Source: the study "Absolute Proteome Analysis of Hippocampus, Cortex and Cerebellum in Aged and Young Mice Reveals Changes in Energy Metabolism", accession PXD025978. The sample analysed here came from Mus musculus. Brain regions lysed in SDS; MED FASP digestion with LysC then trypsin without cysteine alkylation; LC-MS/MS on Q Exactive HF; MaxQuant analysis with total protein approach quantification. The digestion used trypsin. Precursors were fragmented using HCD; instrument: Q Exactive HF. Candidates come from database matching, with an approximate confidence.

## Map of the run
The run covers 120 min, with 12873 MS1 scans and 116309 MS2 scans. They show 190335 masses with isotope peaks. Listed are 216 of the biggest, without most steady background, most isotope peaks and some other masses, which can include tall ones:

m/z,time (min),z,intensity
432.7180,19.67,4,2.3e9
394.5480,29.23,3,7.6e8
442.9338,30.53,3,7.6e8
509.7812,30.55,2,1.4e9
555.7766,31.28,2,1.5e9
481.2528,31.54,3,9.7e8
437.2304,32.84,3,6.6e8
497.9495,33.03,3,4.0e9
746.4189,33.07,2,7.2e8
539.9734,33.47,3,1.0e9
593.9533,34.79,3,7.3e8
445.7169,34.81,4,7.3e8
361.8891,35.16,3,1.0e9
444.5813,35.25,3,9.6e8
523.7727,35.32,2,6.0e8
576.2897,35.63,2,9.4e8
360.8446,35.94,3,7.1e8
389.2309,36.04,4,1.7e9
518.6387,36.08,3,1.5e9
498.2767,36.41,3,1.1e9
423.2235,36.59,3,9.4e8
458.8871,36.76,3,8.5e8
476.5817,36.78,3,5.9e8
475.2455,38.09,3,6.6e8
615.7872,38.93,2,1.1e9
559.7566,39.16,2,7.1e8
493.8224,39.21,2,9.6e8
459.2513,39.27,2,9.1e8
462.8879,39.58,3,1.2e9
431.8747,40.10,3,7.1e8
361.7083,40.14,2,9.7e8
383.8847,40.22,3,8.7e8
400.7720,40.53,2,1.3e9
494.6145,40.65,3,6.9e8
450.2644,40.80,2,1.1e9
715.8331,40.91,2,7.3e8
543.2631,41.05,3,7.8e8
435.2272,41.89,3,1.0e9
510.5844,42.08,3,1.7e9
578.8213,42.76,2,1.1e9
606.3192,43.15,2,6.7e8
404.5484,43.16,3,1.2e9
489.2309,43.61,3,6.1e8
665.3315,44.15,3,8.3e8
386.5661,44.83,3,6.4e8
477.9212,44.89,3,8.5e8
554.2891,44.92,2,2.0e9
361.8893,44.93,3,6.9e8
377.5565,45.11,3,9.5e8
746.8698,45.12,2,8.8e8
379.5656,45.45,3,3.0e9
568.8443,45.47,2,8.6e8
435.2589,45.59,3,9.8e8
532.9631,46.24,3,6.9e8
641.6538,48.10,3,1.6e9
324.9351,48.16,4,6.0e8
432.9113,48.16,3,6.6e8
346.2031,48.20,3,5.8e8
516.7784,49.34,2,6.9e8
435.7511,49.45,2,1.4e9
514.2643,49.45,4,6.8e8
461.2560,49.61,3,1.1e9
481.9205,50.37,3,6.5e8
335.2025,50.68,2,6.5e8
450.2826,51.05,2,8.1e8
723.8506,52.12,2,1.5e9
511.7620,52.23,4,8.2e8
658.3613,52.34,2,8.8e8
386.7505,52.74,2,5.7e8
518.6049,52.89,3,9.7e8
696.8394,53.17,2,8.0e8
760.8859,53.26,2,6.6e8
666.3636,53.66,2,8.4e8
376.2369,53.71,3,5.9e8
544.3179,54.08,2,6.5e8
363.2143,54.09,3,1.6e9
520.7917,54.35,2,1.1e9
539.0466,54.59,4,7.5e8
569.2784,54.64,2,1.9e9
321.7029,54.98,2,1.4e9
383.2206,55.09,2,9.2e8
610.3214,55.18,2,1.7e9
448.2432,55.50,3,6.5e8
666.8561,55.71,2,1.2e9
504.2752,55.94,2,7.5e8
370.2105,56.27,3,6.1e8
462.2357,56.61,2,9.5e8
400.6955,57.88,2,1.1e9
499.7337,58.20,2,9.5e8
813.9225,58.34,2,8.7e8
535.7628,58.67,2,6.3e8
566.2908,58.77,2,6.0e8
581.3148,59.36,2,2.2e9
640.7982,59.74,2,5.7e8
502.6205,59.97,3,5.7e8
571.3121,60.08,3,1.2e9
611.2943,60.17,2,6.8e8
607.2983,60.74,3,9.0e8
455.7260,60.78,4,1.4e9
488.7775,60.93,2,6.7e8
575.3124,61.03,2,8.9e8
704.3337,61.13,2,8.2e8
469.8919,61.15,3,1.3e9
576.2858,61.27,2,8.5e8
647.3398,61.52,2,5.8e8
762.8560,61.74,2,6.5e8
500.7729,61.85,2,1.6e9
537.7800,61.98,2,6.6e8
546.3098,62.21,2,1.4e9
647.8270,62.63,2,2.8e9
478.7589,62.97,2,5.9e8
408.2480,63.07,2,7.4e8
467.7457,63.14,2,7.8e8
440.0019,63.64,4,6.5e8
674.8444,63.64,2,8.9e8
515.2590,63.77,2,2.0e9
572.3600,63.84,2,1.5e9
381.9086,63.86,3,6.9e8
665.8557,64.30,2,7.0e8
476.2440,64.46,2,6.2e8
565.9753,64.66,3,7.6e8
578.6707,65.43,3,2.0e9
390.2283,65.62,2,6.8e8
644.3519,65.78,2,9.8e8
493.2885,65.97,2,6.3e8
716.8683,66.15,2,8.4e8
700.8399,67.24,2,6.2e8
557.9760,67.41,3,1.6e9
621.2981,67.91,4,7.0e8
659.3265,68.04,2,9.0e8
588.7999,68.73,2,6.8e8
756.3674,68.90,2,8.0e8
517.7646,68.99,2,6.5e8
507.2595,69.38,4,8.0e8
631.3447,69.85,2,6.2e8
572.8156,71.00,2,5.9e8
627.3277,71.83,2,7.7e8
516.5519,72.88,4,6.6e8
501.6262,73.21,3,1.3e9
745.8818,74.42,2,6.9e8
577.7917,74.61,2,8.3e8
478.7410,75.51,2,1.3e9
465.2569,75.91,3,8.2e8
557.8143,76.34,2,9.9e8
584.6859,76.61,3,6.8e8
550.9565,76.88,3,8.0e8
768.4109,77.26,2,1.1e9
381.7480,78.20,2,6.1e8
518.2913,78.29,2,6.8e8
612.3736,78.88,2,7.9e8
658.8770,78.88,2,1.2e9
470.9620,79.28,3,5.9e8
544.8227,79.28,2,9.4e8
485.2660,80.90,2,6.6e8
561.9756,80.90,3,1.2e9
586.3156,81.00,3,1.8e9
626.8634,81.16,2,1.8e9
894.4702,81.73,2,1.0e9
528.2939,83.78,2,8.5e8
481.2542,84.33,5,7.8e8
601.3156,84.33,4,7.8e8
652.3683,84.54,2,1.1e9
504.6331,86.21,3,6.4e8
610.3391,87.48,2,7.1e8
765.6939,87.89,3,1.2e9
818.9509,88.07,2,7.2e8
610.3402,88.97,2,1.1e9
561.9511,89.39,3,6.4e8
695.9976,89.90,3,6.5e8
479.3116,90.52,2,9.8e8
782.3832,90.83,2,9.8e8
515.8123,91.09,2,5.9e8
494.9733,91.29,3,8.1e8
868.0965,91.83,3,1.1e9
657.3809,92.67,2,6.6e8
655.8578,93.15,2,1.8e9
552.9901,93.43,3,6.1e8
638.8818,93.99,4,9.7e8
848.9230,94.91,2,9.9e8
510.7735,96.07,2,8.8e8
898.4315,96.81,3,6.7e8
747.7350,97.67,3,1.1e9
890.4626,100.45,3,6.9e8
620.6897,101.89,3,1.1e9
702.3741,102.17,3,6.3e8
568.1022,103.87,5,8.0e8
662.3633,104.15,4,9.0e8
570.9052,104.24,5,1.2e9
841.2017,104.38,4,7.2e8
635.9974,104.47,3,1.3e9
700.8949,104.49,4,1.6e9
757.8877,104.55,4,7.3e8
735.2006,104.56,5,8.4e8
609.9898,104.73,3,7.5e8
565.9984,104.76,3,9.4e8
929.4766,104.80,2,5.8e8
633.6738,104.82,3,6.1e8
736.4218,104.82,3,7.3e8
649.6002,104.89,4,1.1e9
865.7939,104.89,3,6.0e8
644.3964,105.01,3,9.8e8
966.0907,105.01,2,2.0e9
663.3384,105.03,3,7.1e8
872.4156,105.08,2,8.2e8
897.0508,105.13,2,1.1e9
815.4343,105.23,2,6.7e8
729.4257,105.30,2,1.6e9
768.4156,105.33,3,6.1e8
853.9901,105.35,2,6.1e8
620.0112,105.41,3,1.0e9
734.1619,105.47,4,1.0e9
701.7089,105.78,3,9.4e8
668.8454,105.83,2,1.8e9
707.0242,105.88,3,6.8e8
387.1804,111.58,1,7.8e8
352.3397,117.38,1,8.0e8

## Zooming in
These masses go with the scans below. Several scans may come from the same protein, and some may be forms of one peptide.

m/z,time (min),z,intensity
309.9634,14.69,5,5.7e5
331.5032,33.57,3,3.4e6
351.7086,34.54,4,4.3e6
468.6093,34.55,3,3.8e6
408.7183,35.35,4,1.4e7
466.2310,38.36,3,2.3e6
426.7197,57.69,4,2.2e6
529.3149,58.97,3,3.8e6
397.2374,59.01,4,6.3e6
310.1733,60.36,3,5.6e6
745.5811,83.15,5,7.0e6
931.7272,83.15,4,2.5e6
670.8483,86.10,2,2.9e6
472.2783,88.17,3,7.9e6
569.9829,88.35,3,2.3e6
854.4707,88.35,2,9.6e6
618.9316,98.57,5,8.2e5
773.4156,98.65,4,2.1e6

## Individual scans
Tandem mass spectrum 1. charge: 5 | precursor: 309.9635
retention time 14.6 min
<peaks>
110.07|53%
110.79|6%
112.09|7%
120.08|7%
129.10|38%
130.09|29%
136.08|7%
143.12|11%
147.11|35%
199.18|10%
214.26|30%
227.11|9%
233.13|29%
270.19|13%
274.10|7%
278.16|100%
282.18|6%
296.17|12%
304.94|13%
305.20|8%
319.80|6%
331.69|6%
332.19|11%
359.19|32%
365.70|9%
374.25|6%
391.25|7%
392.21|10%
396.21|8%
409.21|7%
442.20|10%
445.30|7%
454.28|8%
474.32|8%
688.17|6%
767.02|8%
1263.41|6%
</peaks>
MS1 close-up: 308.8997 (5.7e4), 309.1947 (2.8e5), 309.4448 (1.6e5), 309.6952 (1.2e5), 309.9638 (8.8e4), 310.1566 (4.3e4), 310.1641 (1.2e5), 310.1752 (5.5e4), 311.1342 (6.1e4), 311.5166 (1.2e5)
Leading candidate: no peptide assigned

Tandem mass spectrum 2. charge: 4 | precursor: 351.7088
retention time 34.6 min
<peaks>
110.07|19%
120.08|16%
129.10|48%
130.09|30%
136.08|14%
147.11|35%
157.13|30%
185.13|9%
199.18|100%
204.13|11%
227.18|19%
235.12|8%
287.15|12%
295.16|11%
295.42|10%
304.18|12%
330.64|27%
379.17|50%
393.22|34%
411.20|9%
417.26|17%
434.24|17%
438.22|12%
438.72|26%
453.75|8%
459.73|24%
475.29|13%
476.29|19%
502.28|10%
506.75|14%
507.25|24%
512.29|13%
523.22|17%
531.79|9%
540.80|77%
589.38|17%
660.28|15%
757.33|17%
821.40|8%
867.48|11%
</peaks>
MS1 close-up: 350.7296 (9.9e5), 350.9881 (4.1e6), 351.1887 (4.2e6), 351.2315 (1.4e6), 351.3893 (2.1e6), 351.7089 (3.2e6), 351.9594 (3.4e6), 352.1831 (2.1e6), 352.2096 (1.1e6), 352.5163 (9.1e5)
Leading candidate: IIPGGVAERHGGLK (prob. 90%)
Protein: Protein lin-7 homolog A (Lin7a, Q8JZS0)
Marked peaks:
mz,ion
110.07,imm. H
129.10,y1-H2O
130.09,y1-NH3
147.11,y1
199.18,a2
227.18,b2
393.22,y12³⁺
434.24,y8²⁺
512.29,y10²⁺
531.79,y11-H2O²⁺
540.80,y11²⁺
867.48,y8

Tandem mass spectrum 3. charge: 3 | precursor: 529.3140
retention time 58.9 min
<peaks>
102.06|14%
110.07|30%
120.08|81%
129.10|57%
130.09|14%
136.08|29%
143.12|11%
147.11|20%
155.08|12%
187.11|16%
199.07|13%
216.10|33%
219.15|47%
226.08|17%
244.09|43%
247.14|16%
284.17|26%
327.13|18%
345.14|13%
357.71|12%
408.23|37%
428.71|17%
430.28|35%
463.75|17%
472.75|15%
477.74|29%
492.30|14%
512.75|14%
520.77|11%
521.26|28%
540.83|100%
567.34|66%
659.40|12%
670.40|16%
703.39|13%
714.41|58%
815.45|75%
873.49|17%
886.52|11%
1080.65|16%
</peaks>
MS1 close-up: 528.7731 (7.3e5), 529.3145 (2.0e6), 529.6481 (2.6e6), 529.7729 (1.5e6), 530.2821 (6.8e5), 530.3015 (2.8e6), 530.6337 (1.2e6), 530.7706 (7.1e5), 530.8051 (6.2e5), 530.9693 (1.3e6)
Leading candidate: FVMKPPQVVRVGTK (prob. 90%)
Protein: Eukaryotic translation initiation factor 2 subunit 2 (Eif2s2, Q99L45)
Marked peaks:
mz,ion
120.08,imm. F
129.10,y1-H2O
130.09,y1-NH3
147.11,y1
219.15,a2
247.14,b2
492.30,y9²⁺
540.83,y10²⁺
670.40,y12²⁺
1080.65,y10

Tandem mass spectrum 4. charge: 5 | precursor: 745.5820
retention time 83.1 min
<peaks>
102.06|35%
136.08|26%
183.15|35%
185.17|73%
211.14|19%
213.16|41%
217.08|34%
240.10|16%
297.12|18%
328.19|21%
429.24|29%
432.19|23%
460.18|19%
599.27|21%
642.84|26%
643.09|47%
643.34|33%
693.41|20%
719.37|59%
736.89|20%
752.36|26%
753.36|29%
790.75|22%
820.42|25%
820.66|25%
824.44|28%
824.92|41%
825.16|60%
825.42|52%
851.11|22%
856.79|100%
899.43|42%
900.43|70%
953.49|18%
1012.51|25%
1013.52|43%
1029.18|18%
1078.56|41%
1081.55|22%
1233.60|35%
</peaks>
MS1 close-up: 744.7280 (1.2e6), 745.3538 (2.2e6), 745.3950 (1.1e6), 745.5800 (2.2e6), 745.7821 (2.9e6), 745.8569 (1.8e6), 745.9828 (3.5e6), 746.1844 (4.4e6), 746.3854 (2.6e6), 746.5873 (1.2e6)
Leading candidate: VLDTPLSEGDEPTTLPAQRDLGHTVQMEGYLGRK (prob. 90%)
Protein: Spectrin beta chain (Sptb, Q3UGX2)
Marked peaks:
mz,ion
102.06,imm. E
136.08,imm. Y
185.17,a2
213.16,b2
328.19,b3
429.24,b4
599.27,PLSEGD internal
693.41,y6
719.37,y19³⁺
790.75,y21³⁺
824.44,y22³⁺
856.79,y23³⁺
953.49,y8
1029.18,y28³⁺
1078.56,y19²⁺
1081.55,y9

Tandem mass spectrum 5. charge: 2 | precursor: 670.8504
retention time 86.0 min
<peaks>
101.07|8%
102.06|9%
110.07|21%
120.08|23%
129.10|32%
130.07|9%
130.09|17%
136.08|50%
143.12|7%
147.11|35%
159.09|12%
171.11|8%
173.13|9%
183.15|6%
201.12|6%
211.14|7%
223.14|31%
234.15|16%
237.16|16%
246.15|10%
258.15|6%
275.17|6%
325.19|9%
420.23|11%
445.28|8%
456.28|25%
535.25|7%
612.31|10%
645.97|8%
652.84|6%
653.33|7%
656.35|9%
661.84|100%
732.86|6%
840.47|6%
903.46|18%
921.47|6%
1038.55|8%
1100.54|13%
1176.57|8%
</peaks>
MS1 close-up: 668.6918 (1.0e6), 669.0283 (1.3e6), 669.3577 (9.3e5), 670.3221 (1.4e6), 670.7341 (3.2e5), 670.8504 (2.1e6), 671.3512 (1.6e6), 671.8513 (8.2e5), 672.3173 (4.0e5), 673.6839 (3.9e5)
Leading candidate: no confident match

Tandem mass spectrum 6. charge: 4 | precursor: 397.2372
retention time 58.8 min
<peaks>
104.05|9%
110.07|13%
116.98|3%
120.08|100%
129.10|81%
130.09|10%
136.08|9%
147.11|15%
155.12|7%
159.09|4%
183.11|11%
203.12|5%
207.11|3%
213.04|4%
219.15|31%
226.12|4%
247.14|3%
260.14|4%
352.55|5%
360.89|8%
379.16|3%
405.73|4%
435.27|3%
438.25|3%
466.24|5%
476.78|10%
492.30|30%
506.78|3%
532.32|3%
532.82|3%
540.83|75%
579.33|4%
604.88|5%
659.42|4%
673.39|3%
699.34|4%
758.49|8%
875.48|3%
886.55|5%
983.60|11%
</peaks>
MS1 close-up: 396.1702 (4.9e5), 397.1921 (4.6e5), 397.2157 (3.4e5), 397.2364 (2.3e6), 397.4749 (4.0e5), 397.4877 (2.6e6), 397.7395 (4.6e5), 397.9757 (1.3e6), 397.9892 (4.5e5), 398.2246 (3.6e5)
Same neutral mass as scan 3, in a different charge state and at about the same time. Recurring here: that scan's b2, y1, y9²⁺ and y10²⁺.
Leading candidate: FVMKPPQVVRVGTK (prob. 99%)
Protein: Eukaryotic translation initiation factor 2 subunit 2 (Eif2s2, Q99L45)
Marked peaks:
mz,ion
104.05,imm. M
120.08,imm. F
129.10,y1-H2O
130.09,y1-NH3
147.11,y1
219.15,a2
226.12,PQ internal
247.14,b2
260.14,MK internal
360.89,y10³⁺
492.30,y9²⁺
532.32,y10-NH3²⁺
532.82,y10-NH3²⁺+i
540.83,y10²⁺
604.88,y11²⁺
659.42,y6
758.49,y7
886.55,y8
983.60,y9

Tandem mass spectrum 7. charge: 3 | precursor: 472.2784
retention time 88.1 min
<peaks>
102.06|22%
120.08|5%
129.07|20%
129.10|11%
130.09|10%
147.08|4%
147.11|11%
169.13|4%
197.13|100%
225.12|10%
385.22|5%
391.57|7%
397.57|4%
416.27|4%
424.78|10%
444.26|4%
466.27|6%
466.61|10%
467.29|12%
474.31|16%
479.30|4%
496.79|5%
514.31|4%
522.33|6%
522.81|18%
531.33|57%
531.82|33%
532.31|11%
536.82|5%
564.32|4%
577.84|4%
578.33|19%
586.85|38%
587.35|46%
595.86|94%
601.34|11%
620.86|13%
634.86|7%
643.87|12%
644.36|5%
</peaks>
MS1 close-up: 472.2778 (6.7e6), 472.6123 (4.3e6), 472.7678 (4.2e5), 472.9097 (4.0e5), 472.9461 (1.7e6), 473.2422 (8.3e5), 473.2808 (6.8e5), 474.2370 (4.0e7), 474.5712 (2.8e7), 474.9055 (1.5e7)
Leading candidate: [Gln->pyro-Glu]-QIENVLRRYIK (prob. 99%)
Protein: Eukaryotic translation initiation factor 2 subunit 2 (Eif2s2, Q99L45)
Marked peaks:
mz,ion
102.06,imm. E
129.10,y1-H2O
130.09,y1-NH3
147.11,y1
197.13,a2
225.12,b2
397.57,y9³⁺
416.27,y6-NH3²⁺
424.78,y6²⁺
466.27,precursor-H2O³⁺
466.61,precursor-NH3³⁺
474.31,y7²⁺
496.79,b8²⁺
531.33,y8²⁺
586.85,y9-H2O²⁺
587.35,y9-NH3²⁺
595.86,y9²⁺
634.86,b10²⁺

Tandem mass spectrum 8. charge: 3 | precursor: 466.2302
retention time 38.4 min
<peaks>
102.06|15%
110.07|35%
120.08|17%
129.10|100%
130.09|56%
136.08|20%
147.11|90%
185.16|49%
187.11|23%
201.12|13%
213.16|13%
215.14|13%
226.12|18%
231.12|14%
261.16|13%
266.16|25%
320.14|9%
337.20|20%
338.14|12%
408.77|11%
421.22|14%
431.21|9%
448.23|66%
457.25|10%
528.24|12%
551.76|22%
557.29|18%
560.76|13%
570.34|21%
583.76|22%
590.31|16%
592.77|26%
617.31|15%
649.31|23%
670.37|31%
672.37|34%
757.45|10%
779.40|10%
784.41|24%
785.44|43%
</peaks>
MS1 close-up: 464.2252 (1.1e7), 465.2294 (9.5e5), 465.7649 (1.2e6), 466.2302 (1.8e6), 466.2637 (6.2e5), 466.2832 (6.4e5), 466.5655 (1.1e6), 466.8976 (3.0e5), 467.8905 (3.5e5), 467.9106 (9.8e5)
Leading candidate: VLEEM[Oxidation]EARFEK (prob. 99%)
Protein: Protein lin-7 homolog A (Lin7a, Q8JZS0) (or a close relative)
Marked peaks:
mz,ion
102.06,imm. E
120.08,imm. F
129.10,y1-H2O
130.09,y1-NH3
147.11,y1
185.16,a2
213.16,b2
528.24,y8²⁺
560.76,y9-CH4SO²⁺
583.76,y9-H2O²⁺
592.77,y9²⁺
617.31,y10-CH4SO²⁺
649.31,y10²⁺
779.40,y6

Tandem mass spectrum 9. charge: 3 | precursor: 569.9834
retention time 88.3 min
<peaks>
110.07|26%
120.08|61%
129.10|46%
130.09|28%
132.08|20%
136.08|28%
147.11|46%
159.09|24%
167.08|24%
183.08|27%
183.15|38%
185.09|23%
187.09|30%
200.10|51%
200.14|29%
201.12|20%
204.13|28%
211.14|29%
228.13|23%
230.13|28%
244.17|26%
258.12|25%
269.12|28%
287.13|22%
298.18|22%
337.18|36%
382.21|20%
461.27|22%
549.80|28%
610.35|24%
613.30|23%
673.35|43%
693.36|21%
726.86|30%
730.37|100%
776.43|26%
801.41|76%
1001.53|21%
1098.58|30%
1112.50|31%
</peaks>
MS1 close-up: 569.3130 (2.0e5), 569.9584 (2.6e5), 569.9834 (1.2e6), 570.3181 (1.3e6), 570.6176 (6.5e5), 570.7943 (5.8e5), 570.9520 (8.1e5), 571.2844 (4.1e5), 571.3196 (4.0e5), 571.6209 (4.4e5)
Leading candidate: AQSLPLPSLAGPDASVGK (prob. 99%)
Protein: Spectrin beta chain (Sptb, Q3UGX2)
Marked peaks:
mz,ion
129.10,y1-H2O
130.09,y1-NH3
147.11,y1
167.08,PS-H2O internal
183.08,b2-NH3
183.15,LP-CO internal
185.09,PS internal
200.10,b2
201.12,SL internal
204.13,y2
211.14,LP internal
269.12,b3-H2O
287.13,b3
298.18,SLP internal
337.18,y7²⁺
382.21,b4-H2O
461.27,y5
549.80,y12²⁺
610.35,b6
673.35,y7
730.37,y8
776.43,b8-H2O
801.41,y9
1001.53,y11
1098.58,y12

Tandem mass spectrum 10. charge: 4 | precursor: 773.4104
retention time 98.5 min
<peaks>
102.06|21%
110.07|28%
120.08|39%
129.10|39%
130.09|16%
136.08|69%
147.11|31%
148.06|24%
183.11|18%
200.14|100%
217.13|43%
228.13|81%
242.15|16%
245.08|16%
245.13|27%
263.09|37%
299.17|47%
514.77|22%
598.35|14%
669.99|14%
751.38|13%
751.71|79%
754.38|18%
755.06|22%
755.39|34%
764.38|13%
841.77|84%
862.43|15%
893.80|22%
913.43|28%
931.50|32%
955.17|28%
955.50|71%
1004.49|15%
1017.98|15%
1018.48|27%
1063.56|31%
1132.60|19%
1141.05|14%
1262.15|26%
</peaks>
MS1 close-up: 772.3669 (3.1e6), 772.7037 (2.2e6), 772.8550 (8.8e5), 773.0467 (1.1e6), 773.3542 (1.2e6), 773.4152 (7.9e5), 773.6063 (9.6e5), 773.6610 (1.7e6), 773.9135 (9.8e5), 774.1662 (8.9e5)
Leading candidate: NLALGVPYHGEEPLALRHAICEIAVNYK (prob. 90%)
Protein: Spectrin beta chain (Sptb, Q3UGX2)
Marked peaks:
mz,ion
102.06,imm. E
110.07,imm. H
129.10,y1-H2O
130.09,y1-NH3
136.08,imm. Y
147.11,y1
200.14,a2
228.13,b2
242.15,ALG internal
299.17,b3
755.06,y20³⁺
755.39,y20³⁺+i
841.77,y22³⁺
893.80,y24³⁺
931.50,y25³⁺
955.17,y26³⁺
1063.56,y19²⁺
1262.15,y22²⁺

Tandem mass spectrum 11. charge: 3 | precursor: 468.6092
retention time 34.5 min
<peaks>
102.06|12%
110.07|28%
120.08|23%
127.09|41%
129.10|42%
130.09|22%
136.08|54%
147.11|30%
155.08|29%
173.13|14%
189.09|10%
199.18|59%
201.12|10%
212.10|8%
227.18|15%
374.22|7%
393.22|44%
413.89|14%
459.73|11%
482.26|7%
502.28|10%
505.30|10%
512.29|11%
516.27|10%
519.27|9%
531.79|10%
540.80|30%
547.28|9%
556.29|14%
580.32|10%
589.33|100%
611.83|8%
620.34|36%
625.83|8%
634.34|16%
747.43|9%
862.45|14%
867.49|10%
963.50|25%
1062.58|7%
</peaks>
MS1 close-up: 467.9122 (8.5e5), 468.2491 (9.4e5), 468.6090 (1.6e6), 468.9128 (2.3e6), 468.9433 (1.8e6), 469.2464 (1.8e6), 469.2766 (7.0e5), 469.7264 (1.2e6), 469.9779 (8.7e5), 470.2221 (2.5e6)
The same neutral mass as scan 2, at another charge and at about the same time. Recurring here: that scan's b2, y1, y8, y10²⁺, y11²⁺ and y12³⁺.
Leading candidate: IIPGGVAERHGGLK (prob. 70%); alternatively IIPGGIADRHGGLK (prob. 15%)
Protein: Protein lin-7 homolog A (Lin7a, Q8JZS0), if the peptide is right
Marked peaks, assuming the first:
mz,ion
102.06,imm. E
110.07,imm. H
129.10,y1-H2O
130.09,y1-NH3
147.11,y1
199.18,a2
212.10,PGG internal
227.18,b2
393.22,y12³⁺
512.29,y10²⁺
531.79,y11-H2O²⁺
540.80,y11²⁺
580.32,y12-H2O²⁺
589.33,y12²⁺
867.49,y8
1062.58,y11-H2O

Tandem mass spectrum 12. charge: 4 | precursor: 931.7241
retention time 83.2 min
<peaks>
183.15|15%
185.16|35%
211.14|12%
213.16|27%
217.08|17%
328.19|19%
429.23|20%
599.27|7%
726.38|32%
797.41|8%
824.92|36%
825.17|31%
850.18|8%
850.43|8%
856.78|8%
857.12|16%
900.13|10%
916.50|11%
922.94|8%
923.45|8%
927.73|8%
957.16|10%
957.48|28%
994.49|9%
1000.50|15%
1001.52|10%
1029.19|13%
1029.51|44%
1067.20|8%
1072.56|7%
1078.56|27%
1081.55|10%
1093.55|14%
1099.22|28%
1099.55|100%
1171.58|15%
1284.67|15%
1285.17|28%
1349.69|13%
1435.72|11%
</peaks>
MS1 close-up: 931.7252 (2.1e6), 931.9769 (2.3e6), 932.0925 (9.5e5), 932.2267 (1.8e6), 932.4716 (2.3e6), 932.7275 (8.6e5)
Same neutral mass as scan 4, at another charge and at about the same time. Recurring here: scan 4's b2, b3, b4, y9, y19²⁺ and y23³⁺.
Leading candidate: VLDTPLSEGDEPTTLPAQRDLGHTVQMEGYLGRK (prob. 60%); alternatively anything else (prob. 40%)
Protein: Spectrin beta chain (Sptb, Q3UGX2), if the peptide is right
Marked peaks:
mz,ion
185.16,a2
213.16,b2
328.19,b3
429.23,b4
599.27,PLSEGD internal
856.78,y23³⁺
857.12,y23³⁺+i
1078.56,y19²⁺
1081.55,y9
1099.22,y30³⁺
1099.55,y30³⁺+i
1284.67,y23²⁺
1285.17,y23²⁺+i

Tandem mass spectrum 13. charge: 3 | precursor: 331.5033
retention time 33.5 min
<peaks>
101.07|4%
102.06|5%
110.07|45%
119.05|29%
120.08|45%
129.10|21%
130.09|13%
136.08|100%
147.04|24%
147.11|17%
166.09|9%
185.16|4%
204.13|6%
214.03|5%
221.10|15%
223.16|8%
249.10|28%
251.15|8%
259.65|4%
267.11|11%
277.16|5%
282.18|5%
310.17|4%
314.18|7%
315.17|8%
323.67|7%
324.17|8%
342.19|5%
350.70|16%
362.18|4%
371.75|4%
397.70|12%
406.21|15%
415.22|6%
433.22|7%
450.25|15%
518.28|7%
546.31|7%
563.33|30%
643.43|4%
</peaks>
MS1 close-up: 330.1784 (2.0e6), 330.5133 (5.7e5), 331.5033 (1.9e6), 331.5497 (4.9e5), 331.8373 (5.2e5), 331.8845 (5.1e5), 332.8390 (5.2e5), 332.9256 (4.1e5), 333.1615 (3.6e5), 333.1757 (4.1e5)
Leading candidate: YEHFLQR (prob. 45%); alternatively DKWMVEGK (prob. 5%); alternatively anything else (prob. 50%)
Protein: Unconventional myosin-Ih (Myo1h, Q9D6A1), if the peptide is right
Marked peaks, assuming the first:
mz,ion
101.07,imm. Q
102.06,imm. E
110.07,imm. H
120.08,imm. F
136.08,imm. Y
249.10,EH-H2O internal
267.11,EH internal
342.19,y5-NH3²⁺
350.70,y5²⁺
406.21,y6-H2O²⁺
415.22,y6²⁺
546.31,y4-NH3
563.33,y4

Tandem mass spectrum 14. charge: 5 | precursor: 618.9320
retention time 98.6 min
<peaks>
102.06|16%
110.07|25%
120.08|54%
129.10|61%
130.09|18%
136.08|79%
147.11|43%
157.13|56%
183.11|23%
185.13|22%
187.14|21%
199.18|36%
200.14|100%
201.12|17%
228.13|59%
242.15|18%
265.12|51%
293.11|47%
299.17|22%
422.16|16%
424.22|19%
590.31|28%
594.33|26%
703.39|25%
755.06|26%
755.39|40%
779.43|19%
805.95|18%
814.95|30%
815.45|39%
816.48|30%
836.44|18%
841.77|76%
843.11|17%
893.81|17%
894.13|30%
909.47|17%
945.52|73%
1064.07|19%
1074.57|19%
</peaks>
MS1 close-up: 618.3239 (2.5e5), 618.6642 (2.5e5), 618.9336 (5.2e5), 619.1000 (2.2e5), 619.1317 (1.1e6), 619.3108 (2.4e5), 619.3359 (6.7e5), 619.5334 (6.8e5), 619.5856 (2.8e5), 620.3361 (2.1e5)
Same neutral mass as scan 10, in a different charge state and at about the same time. Recurring here: scan 10's b2, b3, y1, y20³⁺, y22³⁺ and y24³⁺.
Leading candidate: NLALGVPYHGEEPLALRHAICEIAVNYK (prob. 90%)
Protein: Spectrin beta chain (Sptb, Q3UGX2)
Marked peaks:
mz,ion
102.06,imm. E
110.07,imm. H
129.10,y1-H2O
130.09,y1-NH3
136.08,imm. Y
147.11,y1
200.14,a2
228.13,b2
242.15,ALG internal
299.17,b3
424.22,y3
594.33,y5
755.06,y20³⁺
755.39,y20³⁺+i
836.44,y7
841.77,y22³⁺
893.81,y24³⁺

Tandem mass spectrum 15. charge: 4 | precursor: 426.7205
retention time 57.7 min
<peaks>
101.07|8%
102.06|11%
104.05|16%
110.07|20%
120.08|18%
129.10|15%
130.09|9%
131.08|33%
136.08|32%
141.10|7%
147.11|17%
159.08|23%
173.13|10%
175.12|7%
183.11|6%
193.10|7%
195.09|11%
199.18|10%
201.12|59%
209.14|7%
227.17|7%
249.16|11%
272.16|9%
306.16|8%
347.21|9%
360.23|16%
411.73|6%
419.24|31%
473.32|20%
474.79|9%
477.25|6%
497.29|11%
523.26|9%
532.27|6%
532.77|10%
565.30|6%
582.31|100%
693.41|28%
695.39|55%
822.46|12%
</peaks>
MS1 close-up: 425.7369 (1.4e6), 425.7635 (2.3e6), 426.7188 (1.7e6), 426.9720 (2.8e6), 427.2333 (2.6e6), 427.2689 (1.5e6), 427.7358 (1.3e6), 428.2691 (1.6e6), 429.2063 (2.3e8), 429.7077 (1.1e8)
Leading candidate: DLGHTVQMEGYLGRK (prob. 90%)
Protein: Spectrin beta chain (Sptb, Q3UGX2)
Marked peaks:
mz,ion
101.07,imm. Q
102.06,imm. E
104.05,imm. M
110.07,imm. H
129.10,y1-H2O
130.09,y1-NH3
136.08,imm. Y
147.11,y1
195.09,GH internal
201.12,a2
347.21,y6²⁺
360.23,y3
411.73,y7²⁺
473.32,y4
477.25,y8²⁺
532.27,y9-H2O²⁺
532.77,y9-NH3²⁺
693.41,y6
822.46,y7
Looks chimeric with: SAIYLMR [z=2] - b2 159.08, y1 175.12, b3 272.16, y2 306.16, y3 419.24, y4 582.31, y5 695.39

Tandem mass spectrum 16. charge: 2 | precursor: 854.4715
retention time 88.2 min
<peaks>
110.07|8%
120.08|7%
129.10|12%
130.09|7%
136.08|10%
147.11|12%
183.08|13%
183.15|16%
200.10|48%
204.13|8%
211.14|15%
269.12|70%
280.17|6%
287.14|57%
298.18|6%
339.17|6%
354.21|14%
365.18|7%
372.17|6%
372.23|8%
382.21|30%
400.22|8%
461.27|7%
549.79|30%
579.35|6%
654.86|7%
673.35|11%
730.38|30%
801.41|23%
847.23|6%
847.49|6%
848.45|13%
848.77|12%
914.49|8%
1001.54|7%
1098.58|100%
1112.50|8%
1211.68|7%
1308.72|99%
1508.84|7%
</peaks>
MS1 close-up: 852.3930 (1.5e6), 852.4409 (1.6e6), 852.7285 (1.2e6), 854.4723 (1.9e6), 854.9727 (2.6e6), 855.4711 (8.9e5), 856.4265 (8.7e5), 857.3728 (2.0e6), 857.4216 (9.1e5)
Same neutral mass as scan 9, at another charge and at about the same time. Shared peaks include scan 9's y2, y5, y7, y8, y9, y11, y12 and y12²⁺.
Leading candidate: AQSLPLPSLAGPDASVGK (prob. 99%)
Protein: Spectrin beta chain (Sptb, Q3UGX2)
Marked peaks:
mz,ion
129.10,y1-H2O
130.09,y1-NH3
147.11,y1
183.08,b2-NH3
183.15,LP-CO internal
200.10,b2
204.13,y2
211.14,LP internal
269.12,b3-H2O
280.17,SLP-H2O internal
287.14,b3
298.18,SLP internal
372.23,y4-H2O
382.21,b4-H2O
400.22,b4
461.27,y5
549.79,y12²⁺
579.35,PLPSLA internal
654.86,y14²⁺
673.35,y7
730.38,y8
801.41,y9
914.49,y10
1001.54,y11
1098.58,y12
1308.72,y14
1508.84,y16

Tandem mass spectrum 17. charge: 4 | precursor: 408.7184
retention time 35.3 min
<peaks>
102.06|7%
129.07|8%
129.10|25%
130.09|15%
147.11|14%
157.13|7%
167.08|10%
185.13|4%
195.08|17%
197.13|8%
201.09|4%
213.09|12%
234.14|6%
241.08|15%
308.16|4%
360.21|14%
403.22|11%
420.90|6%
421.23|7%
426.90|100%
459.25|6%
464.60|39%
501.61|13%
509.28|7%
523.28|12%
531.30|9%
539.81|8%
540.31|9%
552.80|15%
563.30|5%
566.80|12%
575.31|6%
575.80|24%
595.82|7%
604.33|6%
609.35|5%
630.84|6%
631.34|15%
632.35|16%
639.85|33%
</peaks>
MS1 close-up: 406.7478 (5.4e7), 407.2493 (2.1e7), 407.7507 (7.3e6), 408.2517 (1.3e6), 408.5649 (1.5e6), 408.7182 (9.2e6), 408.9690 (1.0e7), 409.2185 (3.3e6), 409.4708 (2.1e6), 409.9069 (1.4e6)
Leading candidate: SEASGLAGAAREVVADK as its M+1 isotope (prob. 50%); alternatively QTTSPASKKPSQEGGK as its M+1 isotope (prob. 15%); alternatively anything else (prob. 35%)
Marked peaks, assuming the first:
mz,ion
102.06,imm. E
129.10,y1-H2O
130.09,y1-NH3
147.11,y1

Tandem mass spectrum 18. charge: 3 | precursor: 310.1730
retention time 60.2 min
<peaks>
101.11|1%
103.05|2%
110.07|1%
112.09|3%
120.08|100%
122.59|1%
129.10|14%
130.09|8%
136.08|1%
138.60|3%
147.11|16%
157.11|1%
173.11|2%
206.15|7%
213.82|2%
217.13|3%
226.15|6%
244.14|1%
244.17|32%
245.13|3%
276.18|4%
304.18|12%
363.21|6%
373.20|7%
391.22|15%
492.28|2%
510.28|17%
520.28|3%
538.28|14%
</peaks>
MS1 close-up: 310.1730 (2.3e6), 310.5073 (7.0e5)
Leading candidate: RFSFFPK (prob. 99%)
Protein: Spectrin beta chain (Sptb, Q3UGX2)
Marked peaks:
mz,ion
101.11,imm. K
112.09,imm. R-NH3
120.08,imm. F
122.59,y2²⁺
129.10,y1-H2O
130.09,y1-NH3
147.11,y1
217.13,FP-CO internal
226.15,y2-H2O
244.17,y2
245.13,FP internal
276.18,a2
304.18,b2
363.21,a3
373.20,b3-H2O
510.28,a4
538.28,b4

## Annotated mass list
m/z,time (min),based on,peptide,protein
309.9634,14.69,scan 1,no label,-
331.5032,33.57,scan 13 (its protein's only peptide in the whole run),YEHFLQR (only a guess),"Myo1h, if the peptide is right (rests on one peptide)"
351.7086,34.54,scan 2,IIPGGVAERHGGLK,Lin7a
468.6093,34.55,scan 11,IIPGGVAERHGGLK (uncertain),"Lin7a, if the peptide is right"
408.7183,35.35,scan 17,SEASGLAGAAREVVADK as its M+1 isotope (uncertain),-
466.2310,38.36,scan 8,VLEEM[Oxidation]EARFEK,Lin7a (or a close relative)
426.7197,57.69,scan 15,DLGHTVQMEGYLGRK,Sptb
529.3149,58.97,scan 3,FVMKPPQVVRVGTK,Eif2s2
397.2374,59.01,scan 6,FVMKPPQVVRVGTK,Eif2s2
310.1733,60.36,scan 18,RFSFFPK,Sptb
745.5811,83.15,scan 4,VLDTPLSEGDEPTTLPAQRDLGHTVQMEGYLGRK,Sptb
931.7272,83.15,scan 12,VLDTPLSEGDEPTTLPAQRDLGHTVQMEGYLGRK (uncertain),"Sptb, if the peptide is right"
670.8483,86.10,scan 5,no label,-
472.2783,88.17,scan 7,[Gln->pyro-Glu]-QIENVLRRYIK,Eif2s2
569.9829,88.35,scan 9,AQSLPLPSLAGPDASVGK,Sptb
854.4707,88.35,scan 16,AQSLPLPSLAGPDASVGK,Sptb
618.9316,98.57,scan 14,NLALGVPYHGEEPLALRHAICEIAVNYK,Sptb
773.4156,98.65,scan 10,NLALGVPYHGEEPLALRHAICEIAVNYK,Sptb

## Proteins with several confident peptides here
- Scans 2 and 8: 2 peptides of Protein lin-7 homolog A (Lin7a, Q8JZS0). These scans cover residues 137-150 and 192-202 of its 233 residues. 1 of the peptides could also come from a close relative. Scan 11 may belong here too.
- Scans 3, 6 and 7: 2 peptides of Eukaryotic translation initiation factor 2 subunit 2 (Eif2s2, Q99L45). These scans cover residues 200-213 and 264-274 of its 331 residues.
- Scans 4, 9, 10, 14, 15, 16 and 18: 5 peptides of Spectrin beta chain (Sptb, Q3UGX2). These scans cover residues 2156-2189, 2224-2251, 2298-2315 and 2321-2327 of its 2329 residues. Scan 12 may belong here too.